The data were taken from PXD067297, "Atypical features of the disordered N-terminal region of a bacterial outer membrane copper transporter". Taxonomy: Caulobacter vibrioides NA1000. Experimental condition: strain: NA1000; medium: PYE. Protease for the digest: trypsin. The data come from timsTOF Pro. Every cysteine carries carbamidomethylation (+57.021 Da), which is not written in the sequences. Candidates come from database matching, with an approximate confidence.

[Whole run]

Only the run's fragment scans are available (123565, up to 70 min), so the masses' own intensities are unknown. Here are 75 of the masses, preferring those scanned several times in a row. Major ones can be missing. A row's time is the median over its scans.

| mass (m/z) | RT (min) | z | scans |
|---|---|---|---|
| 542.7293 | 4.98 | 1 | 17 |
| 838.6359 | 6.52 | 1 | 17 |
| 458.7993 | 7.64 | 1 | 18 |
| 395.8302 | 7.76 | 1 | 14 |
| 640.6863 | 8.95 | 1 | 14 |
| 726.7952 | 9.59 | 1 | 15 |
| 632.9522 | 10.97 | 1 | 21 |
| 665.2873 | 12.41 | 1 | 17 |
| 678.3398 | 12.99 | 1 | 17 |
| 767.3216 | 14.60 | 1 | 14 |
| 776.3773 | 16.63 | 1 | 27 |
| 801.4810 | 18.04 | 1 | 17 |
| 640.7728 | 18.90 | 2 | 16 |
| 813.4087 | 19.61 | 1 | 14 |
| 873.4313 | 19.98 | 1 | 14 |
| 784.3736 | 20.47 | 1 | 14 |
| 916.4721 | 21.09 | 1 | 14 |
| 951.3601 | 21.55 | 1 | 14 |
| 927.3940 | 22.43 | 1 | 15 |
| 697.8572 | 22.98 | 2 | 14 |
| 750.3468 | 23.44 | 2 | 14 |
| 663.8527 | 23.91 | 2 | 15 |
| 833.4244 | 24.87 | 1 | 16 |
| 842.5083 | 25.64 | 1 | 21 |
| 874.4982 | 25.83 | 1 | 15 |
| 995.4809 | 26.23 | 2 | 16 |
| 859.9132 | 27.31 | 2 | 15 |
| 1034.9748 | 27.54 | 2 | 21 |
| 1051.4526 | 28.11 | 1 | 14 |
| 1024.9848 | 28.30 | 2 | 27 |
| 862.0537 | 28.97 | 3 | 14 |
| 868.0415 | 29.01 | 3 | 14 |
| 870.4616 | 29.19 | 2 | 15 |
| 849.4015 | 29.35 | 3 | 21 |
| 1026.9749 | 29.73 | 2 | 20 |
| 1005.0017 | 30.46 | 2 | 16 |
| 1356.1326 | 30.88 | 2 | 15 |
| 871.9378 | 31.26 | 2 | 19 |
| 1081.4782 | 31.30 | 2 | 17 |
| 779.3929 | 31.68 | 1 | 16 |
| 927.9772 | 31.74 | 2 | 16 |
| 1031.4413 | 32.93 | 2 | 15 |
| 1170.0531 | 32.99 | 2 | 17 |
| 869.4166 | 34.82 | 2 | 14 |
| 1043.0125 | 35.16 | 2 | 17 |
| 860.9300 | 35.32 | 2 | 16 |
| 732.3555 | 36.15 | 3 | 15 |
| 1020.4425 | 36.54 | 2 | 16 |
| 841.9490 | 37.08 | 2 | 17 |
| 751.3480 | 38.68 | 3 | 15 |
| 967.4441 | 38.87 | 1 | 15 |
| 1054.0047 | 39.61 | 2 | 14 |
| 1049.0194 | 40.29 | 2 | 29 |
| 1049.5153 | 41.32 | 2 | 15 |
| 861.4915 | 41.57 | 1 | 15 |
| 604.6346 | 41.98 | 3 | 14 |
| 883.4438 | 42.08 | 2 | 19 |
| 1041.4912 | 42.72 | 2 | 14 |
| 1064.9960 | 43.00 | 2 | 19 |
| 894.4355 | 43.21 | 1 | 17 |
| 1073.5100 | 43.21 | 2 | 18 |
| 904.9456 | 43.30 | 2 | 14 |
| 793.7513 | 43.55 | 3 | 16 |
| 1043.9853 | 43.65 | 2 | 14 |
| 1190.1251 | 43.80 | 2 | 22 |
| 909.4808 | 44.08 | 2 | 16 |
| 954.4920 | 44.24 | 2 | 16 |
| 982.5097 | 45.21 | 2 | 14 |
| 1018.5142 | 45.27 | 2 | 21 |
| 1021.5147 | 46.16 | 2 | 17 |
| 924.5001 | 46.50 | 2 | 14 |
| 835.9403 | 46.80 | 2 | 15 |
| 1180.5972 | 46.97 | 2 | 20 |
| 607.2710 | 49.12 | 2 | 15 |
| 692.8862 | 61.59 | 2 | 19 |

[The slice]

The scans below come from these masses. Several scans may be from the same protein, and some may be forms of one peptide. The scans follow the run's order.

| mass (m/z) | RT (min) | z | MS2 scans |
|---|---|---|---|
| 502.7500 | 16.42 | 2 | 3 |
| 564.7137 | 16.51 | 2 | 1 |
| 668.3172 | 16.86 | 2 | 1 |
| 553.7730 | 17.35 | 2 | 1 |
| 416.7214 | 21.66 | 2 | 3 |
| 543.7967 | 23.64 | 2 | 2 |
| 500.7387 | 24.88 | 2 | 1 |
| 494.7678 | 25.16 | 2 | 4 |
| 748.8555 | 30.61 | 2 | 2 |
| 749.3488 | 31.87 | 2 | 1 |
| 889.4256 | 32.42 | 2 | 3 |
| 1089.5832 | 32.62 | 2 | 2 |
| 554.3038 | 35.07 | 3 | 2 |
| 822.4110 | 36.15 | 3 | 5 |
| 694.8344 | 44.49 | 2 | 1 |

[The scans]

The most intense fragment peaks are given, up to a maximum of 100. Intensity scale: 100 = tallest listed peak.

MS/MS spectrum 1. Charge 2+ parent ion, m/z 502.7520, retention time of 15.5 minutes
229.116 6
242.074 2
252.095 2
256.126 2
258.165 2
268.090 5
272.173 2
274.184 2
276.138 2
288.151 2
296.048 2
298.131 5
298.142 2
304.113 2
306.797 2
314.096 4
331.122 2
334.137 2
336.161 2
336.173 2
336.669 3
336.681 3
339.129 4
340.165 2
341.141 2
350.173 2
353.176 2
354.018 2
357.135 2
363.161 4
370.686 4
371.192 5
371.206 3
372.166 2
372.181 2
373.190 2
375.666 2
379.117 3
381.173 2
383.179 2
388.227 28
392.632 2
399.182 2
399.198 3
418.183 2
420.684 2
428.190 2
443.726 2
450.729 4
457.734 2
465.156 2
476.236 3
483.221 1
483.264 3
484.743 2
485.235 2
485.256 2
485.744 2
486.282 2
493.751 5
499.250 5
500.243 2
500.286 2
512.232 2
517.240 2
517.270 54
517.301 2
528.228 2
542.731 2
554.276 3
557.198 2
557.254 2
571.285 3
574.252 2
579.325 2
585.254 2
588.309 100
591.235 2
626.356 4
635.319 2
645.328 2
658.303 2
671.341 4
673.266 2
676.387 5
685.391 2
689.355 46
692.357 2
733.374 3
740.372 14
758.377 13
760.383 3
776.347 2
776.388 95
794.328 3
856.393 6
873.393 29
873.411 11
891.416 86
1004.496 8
Best match: LDSTAENVR
Match probability: 99%
Protein: D-cysteine desulfhydrase (CCNA_02112, A0A0H3CB47)
Annotated peaks: 588.31 is y_5, 776.39 is y_7, 891.42 is y_8, 517.27 is y_4, 689.36 is y_6, 388.23 is y_3, 758.38 is y_7-H2O, 873.41 is y_8-H2O, 1004.50 is precursor, 229.12 is b_2, 493.75 is precursor-H2O²⁺, 671.34 is y_6-H2O, 571.29 is y_5-NH3, 371.21 is y_3-NH3, 336.67 is y_6-NH3²⁺, 336.17 is y_6-H2O²⁺, 399.18 is b_4-H2O, 304.11 is internal DST, 288.15 is a_3, 274.18 is y_2, 500.24 is y_4-NH3, 298.14 is b_3-H2O

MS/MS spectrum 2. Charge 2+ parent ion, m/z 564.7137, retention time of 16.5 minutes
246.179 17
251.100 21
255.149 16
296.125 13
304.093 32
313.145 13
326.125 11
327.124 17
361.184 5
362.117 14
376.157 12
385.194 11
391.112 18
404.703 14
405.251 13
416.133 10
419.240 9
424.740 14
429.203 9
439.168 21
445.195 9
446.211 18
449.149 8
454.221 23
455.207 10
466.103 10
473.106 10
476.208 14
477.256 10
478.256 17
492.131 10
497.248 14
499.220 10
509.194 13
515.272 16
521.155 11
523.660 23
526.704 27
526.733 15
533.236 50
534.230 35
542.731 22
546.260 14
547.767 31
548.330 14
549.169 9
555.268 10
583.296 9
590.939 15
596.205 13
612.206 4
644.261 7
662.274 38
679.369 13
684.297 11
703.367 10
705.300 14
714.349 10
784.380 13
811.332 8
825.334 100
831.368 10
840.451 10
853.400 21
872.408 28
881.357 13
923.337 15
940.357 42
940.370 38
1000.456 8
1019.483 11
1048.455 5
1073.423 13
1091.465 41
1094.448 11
Best match: GMDYEGDGRE
Match probability: 99%
Protein: TonB-dependent receptor (CCNA_00858, A0A0H3C6P3)
Annotated peaks: 825.33 is y_7, 533.24 is y_5, 662.27 is y_6, 940.37 is y_8, 304.09 is b_3, 923.34 is y_8-NH3, 476.21 is y_4, 596.21 is b_5, 449.15 is b_4-H2O, 644.26 is y_6-H2O, 361.18 is y_3

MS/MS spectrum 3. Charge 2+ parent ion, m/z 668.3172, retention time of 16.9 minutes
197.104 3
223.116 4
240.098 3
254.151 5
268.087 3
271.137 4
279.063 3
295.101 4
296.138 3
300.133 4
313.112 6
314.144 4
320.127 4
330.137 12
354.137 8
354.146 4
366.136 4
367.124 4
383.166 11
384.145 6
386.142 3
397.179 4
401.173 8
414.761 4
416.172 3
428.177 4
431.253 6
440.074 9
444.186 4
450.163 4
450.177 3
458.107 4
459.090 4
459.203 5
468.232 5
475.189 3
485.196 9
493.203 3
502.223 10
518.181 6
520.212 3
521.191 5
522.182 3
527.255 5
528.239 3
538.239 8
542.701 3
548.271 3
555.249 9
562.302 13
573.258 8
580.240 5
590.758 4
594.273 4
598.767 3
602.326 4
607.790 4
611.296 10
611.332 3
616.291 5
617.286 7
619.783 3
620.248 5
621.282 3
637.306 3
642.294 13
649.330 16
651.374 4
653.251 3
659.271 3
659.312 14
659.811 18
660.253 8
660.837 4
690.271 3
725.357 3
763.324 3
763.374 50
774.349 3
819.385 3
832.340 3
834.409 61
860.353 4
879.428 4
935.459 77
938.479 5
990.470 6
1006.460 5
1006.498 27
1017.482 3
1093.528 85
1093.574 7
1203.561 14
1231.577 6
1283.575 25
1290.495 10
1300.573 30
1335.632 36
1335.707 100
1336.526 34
Best match: NQSATANSMNAVK
Match probability: 99%
Protein: Flagellin FljN (fljN, O52530)
Annotated peaks: 1093.53 is y_11, 935.46 is y_9, 834.41 is y_8, 763.37 is y_7, 1335.63 is precursor, 1006.50 is y_10, 659.81 is precursor-NH3²⁺, 649.33 is y_6, 1203.56 is y_12-H2O, 659.31 is precursor-H2O²⁺, 562.30 is y_5, 330.14 is b_3, 383.17 is b_4-H2O, 502.22 is b_5, 611.30 is y_12²⁺, 485.20 is b_5-NH3, 555.25 is b_6-H2O, 573.26 is b_6, 401.17 is b_4, 313.11 is b_3-NH3, 384.15 is b_4-NH3, 431.25 is y_4, 468.23 is y_9²⁺

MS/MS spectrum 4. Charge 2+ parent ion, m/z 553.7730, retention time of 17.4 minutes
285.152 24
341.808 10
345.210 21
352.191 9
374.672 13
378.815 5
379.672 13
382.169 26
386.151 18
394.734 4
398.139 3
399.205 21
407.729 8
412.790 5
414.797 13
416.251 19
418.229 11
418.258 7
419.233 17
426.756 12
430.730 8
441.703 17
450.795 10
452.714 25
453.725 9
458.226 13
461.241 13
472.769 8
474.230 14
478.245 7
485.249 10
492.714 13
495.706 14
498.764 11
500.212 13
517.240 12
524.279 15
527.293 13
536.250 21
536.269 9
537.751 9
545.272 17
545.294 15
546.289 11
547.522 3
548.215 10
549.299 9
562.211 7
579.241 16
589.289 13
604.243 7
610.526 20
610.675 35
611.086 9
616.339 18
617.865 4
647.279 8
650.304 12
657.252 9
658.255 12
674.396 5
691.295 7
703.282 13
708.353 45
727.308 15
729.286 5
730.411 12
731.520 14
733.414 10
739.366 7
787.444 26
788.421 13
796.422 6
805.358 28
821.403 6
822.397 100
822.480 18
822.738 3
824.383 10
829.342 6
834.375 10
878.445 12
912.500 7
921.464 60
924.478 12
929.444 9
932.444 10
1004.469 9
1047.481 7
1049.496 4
Best match: ANVNYQ(deam)ATPK
Match probability: 98%
Protein: TonB-dependent receptor (CCNA_00858, A0A0H3C6P3)
Annotated peaks: 822.40 is y_7, 921.46 is y_8, 708.35 is y_6, 805.36 is y_7-NH3, 382.17 is b_4-NH3, 285.15 is b_3, 345.21 is y_3, 399.21 is b_4, 416.25 is y_4, 545.27 is precursor-NH3²⁺, 545.29 is y_5, 461.24 is y_8²⁺, 691.30 is b_6

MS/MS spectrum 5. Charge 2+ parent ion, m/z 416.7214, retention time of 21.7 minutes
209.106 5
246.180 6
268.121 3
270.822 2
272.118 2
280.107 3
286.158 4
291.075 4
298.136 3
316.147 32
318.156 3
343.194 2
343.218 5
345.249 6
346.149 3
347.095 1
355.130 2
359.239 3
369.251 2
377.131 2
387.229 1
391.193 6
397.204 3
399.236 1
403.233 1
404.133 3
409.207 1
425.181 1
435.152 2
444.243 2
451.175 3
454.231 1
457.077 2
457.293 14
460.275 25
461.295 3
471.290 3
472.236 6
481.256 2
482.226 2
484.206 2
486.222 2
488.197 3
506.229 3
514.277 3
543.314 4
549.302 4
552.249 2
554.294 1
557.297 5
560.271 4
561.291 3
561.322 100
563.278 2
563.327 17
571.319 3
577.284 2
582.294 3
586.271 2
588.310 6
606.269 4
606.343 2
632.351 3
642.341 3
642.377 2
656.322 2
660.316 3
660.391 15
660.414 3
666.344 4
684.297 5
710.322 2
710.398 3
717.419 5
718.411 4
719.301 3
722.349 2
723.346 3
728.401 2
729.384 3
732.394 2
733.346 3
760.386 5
Best match: DGVTDVVK
Match probability: 99%
Protein: TonB-dependent receptor (CCNA_00858, A0A0H3C6P3)
Annotated peaks: 561.32 is y_5, 316.15 is internal VTD, 460.28 is y_4, 660.39 is y_6, 246.18 is y_2, 345.25 is y_3, 543.31 is y_5-H2O, 298.14 is internal VTD-H2O, 488.20 is b_5, 642.38 is y_6-H2O

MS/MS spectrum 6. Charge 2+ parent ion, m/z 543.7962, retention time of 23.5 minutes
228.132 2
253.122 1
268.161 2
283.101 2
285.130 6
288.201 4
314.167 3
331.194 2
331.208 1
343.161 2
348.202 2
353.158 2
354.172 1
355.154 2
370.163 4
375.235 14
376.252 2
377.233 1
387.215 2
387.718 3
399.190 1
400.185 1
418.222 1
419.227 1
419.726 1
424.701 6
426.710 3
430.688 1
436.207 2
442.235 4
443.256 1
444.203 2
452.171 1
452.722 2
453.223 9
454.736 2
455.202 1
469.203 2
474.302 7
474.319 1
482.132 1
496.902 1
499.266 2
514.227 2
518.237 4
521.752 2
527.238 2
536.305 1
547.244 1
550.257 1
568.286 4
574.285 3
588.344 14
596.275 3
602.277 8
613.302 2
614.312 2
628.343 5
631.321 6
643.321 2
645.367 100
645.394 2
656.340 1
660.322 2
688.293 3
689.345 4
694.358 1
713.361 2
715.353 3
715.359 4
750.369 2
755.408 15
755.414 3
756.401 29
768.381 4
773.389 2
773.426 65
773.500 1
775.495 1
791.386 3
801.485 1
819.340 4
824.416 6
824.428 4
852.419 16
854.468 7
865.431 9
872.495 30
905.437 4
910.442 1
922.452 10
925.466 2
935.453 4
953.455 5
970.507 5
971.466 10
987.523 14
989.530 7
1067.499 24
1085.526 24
Best match: VDVQGNVSLR
Match probability: 99%
Protein: TonB-dependent receptor (CCNA_00858, A0A0H3C6P3)
Annotated peaks: 645.37 is y_6, 773.43 is y_7, 872.50 is y_8, 756.40 is y_7-NH3, 375.24 is y_3, 987.52 is y_9, 588.34 is y_5, 474.30 is y_4, 628.34 is y_6-NH3, 970.51 is y_9-NH3, 442.24 is b_4, 288.20 is y_2, 755.41 is y_7-H2O, 314.17 is b_3, 596.28 is b_6-NH3, 343.16 is internal DVQ, 228.13 is internal VQ, 613.30 is b_6, 387.22 is y_7²⁺, 400.19 is internal DVQG, 694.36 is b_7-H2O

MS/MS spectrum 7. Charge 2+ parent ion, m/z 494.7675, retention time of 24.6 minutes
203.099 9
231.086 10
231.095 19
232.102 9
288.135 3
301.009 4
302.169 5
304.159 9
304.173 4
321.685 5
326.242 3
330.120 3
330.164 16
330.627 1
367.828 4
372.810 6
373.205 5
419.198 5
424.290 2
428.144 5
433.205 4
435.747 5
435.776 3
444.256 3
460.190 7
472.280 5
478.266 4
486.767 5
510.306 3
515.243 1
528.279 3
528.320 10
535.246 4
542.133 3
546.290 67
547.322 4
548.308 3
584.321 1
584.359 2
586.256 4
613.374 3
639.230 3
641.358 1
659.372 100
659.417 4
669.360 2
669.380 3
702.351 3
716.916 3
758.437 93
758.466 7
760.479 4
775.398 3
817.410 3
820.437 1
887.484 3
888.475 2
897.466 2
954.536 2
Best match: TEVILEER
Match probability: 99%
Protein: D-cysteine desulfhydrase (CCNA_02112, A0A0H3CB47)
Annotated peaks: 659.37 is y_5, 758.44 is y_6, 546.29 is y_4, 231.10 is b_2, 330.16 is b_3, 203.10 is a_2, 304.16 is y_2, 302.17 is a_3, 433.21 is y_3, 326.24 is internal VIL, 887.48 is y_7, 528.28 is y_4-H2O, 641.36 is y_5-H2O

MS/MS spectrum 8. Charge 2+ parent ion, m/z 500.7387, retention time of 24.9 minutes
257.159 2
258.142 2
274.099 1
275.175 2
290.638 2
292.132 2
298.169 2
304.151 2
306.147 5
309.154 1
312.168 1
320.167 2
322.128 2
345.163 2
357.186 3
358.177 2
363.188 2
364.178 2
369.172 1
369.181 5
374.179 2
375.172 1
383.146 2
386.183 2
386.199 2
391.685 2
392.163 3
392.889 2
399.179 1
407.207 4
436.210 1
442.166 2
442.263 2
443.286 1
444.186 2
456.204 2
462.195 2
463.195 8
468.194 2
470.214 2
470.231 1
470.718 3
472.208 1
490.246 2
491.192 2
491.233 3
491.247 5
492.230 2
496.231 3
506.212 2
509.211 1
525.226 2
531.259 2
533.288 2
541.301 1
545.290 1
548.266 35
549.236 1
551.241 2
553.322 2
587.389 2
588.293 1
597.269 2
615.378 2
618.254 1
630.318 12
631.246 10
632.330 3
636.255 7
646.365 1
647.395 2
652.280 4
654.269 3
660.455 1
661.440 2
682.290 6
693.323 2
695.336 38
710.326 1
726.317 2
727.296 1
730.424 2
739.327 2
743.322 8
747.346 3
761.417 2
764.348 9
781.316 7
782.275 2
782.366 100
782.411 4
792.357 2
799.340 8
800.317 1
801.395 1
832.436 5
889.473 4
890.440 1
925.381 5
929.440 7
Best match: AFSFGSEQK
Match probability: 99%
Protein: TonB-dependent receptor (CCNA_00858, A0A0H3C6P3)
Annotated peaks: 782.37 is y_7, 695.34 is y_6, 548.27 is y_5, 764.35 is y_7-H2O, 929.44 is y_8, 491.25 is y_4, 306.15 is b_3, 726.32 is b_7, 258.14 is y_2-NH3, 492.23 is precursor-NH3²⁺, 275.18 is y_2, 386.20 is y_3-H2O, 391.69 is y_7²⁺, 292.13 is internal SFG, 597.27 is b_6

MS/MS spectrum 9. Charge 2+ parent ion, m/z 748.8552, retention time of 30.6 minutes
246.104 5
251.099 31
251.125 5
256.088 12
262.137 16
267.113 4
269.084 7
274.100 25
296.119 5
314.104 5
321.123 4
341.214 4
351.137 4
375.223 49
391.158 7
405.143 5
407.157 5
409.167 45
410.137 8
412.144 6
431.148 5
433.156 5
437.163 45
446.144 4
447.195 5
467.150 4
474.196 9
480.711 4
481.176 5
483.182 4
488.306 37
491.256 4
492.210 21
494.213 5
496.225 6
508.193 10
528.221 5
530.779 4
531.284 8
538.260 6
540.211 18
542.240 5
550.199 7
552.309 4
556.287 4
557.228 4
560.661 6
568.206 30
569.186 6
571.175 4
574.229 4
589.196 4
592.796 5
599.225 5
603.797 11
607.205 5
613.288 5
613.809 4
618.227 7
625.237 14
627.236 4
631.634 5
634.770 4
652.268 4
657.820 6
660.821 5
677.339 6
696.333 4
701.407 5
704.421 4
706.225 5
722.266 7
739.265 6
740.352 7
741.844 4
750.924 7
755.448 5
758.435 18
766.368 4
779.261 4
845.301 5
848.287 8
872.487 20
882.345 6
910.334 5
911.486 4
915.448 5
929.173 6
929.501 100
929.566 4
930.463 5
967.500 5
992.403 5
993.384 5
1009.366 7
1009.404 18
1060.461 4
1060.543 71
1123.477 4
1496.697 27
Best match: ASDYMGNGNVLLDK
Match probability: 99%
Protein: D-cysteine desulfhydrase (CCNA_02112, A0A0H3CB47)
Annotated peaks: 929.50 is y_9, 1060.54 is y_10, 375.22 is y_3, 437.16 is b_4, 409.17 is a_4, 488.31 is y_4, 568.21 is b_5, 1496.70 is precursor, 274.10 is b_3, 872.49 is y_8, 758.44 is y_7, 540.21 is a_5, 1009.40 is b_10, 262.14 is y_2, 625.24 is b_6, 256.09 is b_3-H2O, 603.80 is y_11-NH3²⁺, 410.14 is internal DYM, 740.35 is precursor-NH3²⁺, 550.20 is b_5-H2O, 739.27 is b_7, 660.82 is y_12-H2O²⁺, 246.10 is a_3, 701.41 is y_6, 910.33 is b_9, 911.49 is y_9-H2O, 530.78 is y_10²⁺, 779.26 is b_8-NH3

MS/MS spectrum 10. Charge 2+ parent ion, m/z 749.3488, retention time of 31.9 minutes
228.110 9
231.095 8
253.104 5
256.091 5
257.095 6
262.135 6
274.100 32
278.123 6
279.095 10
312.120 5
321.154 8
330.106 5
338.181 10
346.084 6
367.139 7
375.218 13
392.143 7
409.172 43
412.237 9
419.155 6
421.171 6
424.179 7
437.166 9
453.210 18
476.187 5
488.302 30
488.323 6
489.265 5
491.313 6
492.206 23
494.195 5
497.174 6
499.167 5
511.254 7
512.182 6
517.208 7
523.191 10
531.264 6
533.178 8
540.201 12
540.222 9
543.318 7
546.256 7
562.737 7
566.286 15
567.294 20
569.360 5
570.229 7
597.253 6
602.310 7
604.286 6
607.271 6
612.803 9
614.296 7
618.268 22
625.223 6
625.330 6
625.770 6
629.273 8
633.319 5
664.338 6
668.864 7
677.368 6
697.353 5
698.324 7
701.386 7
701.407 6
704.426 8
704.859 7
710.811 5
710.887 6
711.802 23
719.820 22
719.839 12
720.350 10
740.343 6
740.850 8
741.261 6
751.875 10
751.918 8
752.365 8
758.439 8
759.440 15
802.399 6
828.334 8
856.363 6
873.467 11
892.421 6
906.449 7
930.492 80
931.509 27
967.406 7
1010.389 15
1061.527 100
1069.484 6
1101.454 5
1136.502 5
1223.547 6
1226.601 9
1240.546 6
Relative to scan 9, the neutral mass is about 0.99 Da heavier. Shared peaks include that scan's b_3, b_4, b_6, y_2, y_3, y_4, y_6 and y_7. Moved by the same mass, divided by the ion's charge: that scan's b_10 to 1010.39, y_8 to 873.47, y_9 to 930.49, y_10 to 1061.53, y_10²⁺ to 531.26.
Best match: ASDYMGN(deam)GNVLLDK
Match probability: 98%
Protein: D-cysteine desulfhydrase (CCNA_02112, A0A0H3CB47)
Annotated peaks: 1061.53 is y_10, 930.49 is y_9, 409.17 is a_4, 274.10 is b_3, 488.30 is y_4, 1010.39 is b_10, 375.22 is y_3, 873.47 is y_8, 612.80 is y_11²⁺, 437.17 is b_4, 758.44 is y_7, 740.85 is precursor-H2O²⁺ isotope, 604.29 is y_11-NH3²⁺, 625.22 is b_6, 701.41 is y_6, 740.34 is precursor-H2O²⁺, 262.14 is y_2, 419.16 is b_4-H2O, 531.26 is y_10²⁺, 256.09 is b_3-H2O, 569.36 is y_5-H2O

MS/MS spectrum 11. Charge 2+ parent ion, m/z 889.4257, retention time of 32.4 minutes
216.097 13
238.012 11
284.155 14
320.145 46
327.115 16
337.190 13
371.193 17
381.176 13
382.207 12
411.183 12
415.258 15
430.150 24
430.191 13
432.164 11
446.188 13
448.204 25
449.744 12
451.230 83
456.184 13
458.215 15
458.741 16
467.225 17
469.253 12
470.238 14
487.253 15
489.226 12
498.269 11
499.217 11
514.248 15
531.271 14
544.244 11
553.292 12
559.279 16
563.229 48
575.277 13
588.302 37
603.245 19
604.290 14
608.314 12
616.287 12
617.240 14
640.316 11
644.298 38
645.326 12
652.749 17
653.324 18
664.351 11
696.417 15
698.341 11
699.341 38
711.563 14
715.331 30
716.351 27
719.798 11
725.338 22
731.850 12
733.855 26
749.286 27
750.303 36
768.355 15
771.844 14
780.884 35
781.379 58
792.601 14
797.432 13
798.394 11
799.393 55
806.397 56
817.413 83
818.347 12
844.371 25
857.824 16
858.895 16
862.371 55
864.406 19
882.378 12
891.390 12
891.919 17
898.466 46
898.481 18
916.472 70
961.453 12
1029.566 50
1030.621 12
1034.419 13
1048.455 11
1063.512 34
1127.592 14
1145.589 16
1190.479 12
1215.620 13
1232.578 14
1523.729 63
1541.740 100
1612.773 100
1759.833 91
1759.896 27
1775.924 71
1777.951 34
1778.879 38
Best match: QSLSATGATVLDADQTAE
Match probability: 99%
Protein: TonB-dependent receptor (CCNA_00858, A0A0H3C6P3)
Annotated peaks: 1612.77 is b_17-H2O, 1541.74 is b_16-H2O, 817.41 is b_9, 916.47 is b_10, 799.39 is b_9-H2O, 862.37 is y_8, 1029.57 is b_11, 563.23 is y_5, 320.15 is y_3, 898.47 is b_10-H2O, 699.34 is b_8-NH3, 588.30 is b_6, 749.29 is y_7, 716.35 is b_8, 844.37 is y_8-H2O, 448.20 is y_4, 487.25 is b_5, 617.24 is y_6-NH3, 216.10 is b_2, 1215.62 is b_13, 430.19 is y_4-H2O, 961.45 is y_9, 645.33 is b_7, 698.34 is b_8-H2O

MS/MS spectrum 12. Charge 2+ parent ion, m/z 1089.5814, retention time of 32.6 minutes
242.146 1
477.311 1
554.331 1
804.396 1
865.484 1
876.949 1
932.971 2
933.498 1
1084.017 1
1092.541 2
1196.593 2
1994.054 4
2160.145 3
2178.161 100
Best match: ALIQGADTLVTQGAVQSNHVR
Match probability: 60%
Protein: D-cysteine desulfhydrase (CCNA_02112, A0A0H3CB47), if the peptide is right
Annotated peaks: 2178.16 is precursor, 1994.05 is y_19, 1196.59 is y_11, 554.33 is b_6, 804.40 is y_15-NH3²⁺, 876.95 is y_17²⁺, 865.48 is b_9-H2O

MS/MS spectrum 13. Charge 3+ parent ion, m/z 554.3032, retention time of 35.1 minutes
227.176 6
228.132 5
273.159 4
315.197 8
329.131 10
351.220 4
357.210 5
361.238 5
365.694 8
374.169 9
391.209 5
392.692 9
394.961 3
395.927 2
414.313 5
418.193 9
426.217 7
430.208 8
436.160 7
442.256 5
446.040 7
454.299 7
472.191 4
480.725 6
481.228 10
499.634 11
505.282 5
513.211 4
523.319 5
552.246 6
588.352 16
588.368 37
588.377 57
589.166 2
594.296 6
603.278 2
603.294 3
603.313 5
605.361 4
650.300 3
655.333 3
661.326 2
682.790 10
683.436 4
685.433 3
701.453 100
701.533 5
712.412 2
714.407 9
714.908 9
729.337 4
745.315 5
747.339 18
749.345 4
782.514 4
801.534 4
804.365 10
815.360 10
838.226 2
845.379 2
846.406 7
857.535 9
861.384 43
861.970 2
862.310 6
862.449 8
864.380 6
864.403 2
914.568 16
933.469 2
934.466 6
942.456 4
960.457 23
Best match: AYRPDGSGGVINLITK
Match probability: 99%
Protein: TonB-dependent receptor (CCNA_00858, A0A0H3C6P3)
Annotated peaks: 701.45 is y_6, 861.38 is b_9, 588.37 is y_5, 960.46 is b_10, 747.34 is b_7, 914.57 is y_9, 804.37 is b_8, 374.17 is b_7²⁺, 857.54 is y_8, 454.30 is internal INLI, 480.73 is b_10²⁺, 594.30 is b_12²⁺, 227.18 is internal LI, 228.13 is internal IN, 361.24 is y_3, 391.21 is b_3, 782.51 is y_7-H2O, 683.44 is y_6-H2O, 729.34 is b_7-H2O, 942.46 is b_10-H2O, 603.29 is b_5

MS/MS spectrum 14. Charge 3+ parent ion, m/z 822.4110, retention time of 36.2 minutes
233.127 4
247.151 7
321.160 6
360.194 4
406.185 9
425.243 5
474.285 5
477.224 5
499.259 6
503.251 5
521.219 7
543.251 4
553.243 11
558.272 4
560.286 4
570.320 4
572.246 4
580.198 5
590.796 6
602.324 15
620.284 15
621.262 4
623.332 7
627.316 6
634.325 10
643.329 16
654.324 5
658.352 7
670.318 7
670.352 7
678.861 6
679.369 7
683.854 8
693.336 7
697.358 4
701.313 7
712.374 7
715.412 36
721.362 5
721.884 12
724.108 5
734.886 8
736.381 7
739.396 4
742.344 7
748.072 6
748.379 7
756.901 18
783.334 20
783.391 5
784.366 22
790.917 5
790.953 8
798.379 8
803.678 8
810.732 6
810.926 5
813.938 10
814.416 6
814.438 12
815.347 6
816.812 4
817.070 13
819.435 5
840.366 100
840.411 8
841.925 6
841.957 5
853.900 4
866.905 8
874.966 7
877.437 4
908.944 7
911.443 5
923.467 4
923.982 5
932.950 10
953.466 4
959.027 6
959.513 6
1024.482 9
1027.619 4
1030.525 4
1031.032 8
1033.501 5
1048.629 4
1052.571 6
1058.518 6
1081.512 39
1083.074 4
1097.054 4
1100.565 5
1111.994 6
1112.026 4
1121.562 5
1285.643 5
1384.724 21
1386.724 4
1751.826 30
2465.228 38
Best match: GGKPYVIPGGGSNTVGALGYVDCAR
Match probability: 99%
Protein: D-cysteine desulfhydrase (CCNA_02112, A0A0H3CB47)
Annotated peaks: 840.37 is y_7, 1081.51 is y_10, 2465.23 is precursor, 715.41 is b_7, 1384.72 is b_15, 783.33 is y_6, 756.90 is b_17²⁺, 643.33 is b_14²⁺, 620.28 is y_5, 602.32 is b_6, 634.33 is b_14-H2O²⁺, 406.19 is y_3, 1024.48 is y_9, 1031.03 is b_22²⁺ isotope, 866.91 is y_18-H2O²⁺, 683.85 is b_15-H2O²⁺, 712.37 is b_16-H2O²⁺, 748.38 is b_17-NH3²⁺, 521.22 is y_4, 590.80 is y_11²⁺, 1052.57 is b_12-H2O, 503.25 is b_5, 721.36 is b_16²⁺, 841.96 is b_19²⁺, 1285.64 is b_14, 477.22 is y_8²⁺, 953.47 is y_8, 360.19 is internal PYV, 1030.53 is b_22²⁺, 1112.03 is y_22²⁺, 923.47 is b_20²⁺

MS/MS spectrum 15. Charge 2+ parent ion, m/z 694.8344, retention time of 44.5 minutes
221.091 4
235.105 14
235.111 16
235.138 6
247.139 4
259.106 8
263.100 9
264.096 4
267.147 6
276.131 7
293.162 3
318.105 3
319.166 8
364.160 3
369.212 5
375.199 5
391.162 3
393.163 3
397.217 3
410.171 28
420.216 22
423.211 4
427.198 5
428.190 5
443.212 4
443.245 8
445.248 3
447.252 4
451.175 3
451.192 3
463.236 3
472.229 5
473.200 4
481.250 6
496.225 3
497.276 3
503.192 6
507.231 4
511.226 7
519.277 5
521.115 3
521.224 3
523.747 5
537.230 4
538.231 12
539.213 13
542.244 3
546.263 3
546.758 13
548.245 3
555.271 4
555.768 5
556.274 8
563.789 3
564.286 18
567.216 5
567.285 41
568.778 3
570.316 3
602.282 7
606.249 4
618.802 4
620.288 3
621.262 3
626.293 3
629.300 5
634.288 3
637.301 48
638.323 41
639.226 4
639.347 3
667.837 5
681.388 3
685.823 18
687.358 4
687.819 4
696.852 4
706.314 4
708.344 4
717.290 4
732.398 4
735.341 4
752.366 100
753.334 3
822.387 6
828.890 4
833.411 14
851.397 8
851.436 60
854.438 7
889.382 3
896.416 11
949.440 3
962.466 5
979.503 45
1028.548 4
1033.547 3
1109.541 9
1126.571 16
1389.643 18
Best match: DFFQVNAFTSGR
Match probability: 99%
Protein: TonB-dependent receptor (CCNA_00858, A0A0H3C6P3)
Annotated peaks: 752.37 is y_7, 851.44 is y_8, 637.30 is b_5, 979.50 is y_9, 638.32 is y_6, 567.29 is y_5, 410.17 is b_3, 420.22 is y_4, 685.82 is precursor-H2O²⁺, 1126.57 is y_10, 235.11 is a_2, 833.41 is y_8-H2O, 538.23 is b_4, 1109.54 is y_10-NH3, 263.10 is b_2, 319.17 is y_3, 822.39 is b_7, 481.25 is y_9-H2O²⁺, 962.47 is y_9-NH3, 735.34 is y_7-NH3, 555.27 is y_10-NH3²⁺, 563.79 is y_10²⁺

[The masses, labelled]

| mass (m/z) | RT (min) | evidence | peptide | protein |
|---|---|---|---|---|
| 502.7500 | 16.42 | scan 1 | LDSTAENVR | D-cysteine desulfhydrase (A0A0H3CB47) |
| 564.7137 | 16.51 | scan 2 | GMDYEGDGRE | TonB-dependent receptor (A0A0H3C6P3) |
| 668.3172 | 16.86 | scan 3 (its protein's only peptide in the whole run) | NQSATANSMNAVK | fljN (rests on one peptide) |
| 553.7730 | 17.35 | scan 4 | ANVNYQ(deam)ATPK | TonB-dependent receptor (A0A0H3C6P3) |
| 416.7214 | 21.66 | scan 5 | DGVTDVVK | TonB-dependent receptor (A0A0H3C6P3) |
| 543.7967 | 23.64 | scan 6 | VDVQGNVSLR | TonB-dependent receptor (A0A0H3C6P3) |
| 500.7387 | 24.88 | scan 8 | AFSFGSEQK | TonB-dependent receptor (A0A0H3C6P3) |
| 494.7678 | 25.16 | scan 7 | TEVILEER | D-cysteine desulfhydrase (A0A0H3CB47) |
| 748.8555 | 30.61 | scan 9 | ASDYMGNGNVLLDK | D-cysteine desulfhydrase (A0A0H3CB47) |
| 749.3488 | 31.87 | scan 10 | ASDYMGN(deam)GNVLLDK | D-cysteine desulfhydrase (A0A0H3CB47) |
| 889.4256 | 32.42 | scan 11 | QSLSATGATVLDADQTAE | TonB-dependent receptor (A0A0H3C6P3) |
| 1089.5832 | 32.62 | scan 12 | ALIQGADTLVTQGAVQSNHVR (uncertain) | D-cysteine desulfhydrase (A0A0H3CB47), if the peptide is right |
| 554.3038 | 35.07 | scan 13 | AYRPDGSGGVINLITK | TonB-dependent receptor (A0A0H3C6P3) |
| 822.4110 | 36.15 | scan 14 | GGKPYVIPGGGSNTVGALGYVDCAR | D-cysteine desulfhydrase (A0A0H3CB47) |
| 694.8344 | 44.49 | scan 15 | DFFQVNAFTSGR | TonB-dependent receptor (A0A0H3C6P3) |

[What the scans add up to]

- Scans 1, 7, 9, 10 and 14: 4 peptides of D-cysteine desulfhydrase (CCNA_02112, A0A0H3CB47). These scans cover residues 92-99, 104-117, 136-144 and 147-171 of its 333 residues. Scan 12 may belong here too.
- Scans 2, 4, 5, 6, 8, 11, 13 and 15: 8 peptides of TonB-dependent receptor (CCNA_00858, A0A0H3C6P3). These scans cover residues 97-106, 152-167, 223-240, 272-281, 357-365, 553-560 and 627-648 of its 737 residues.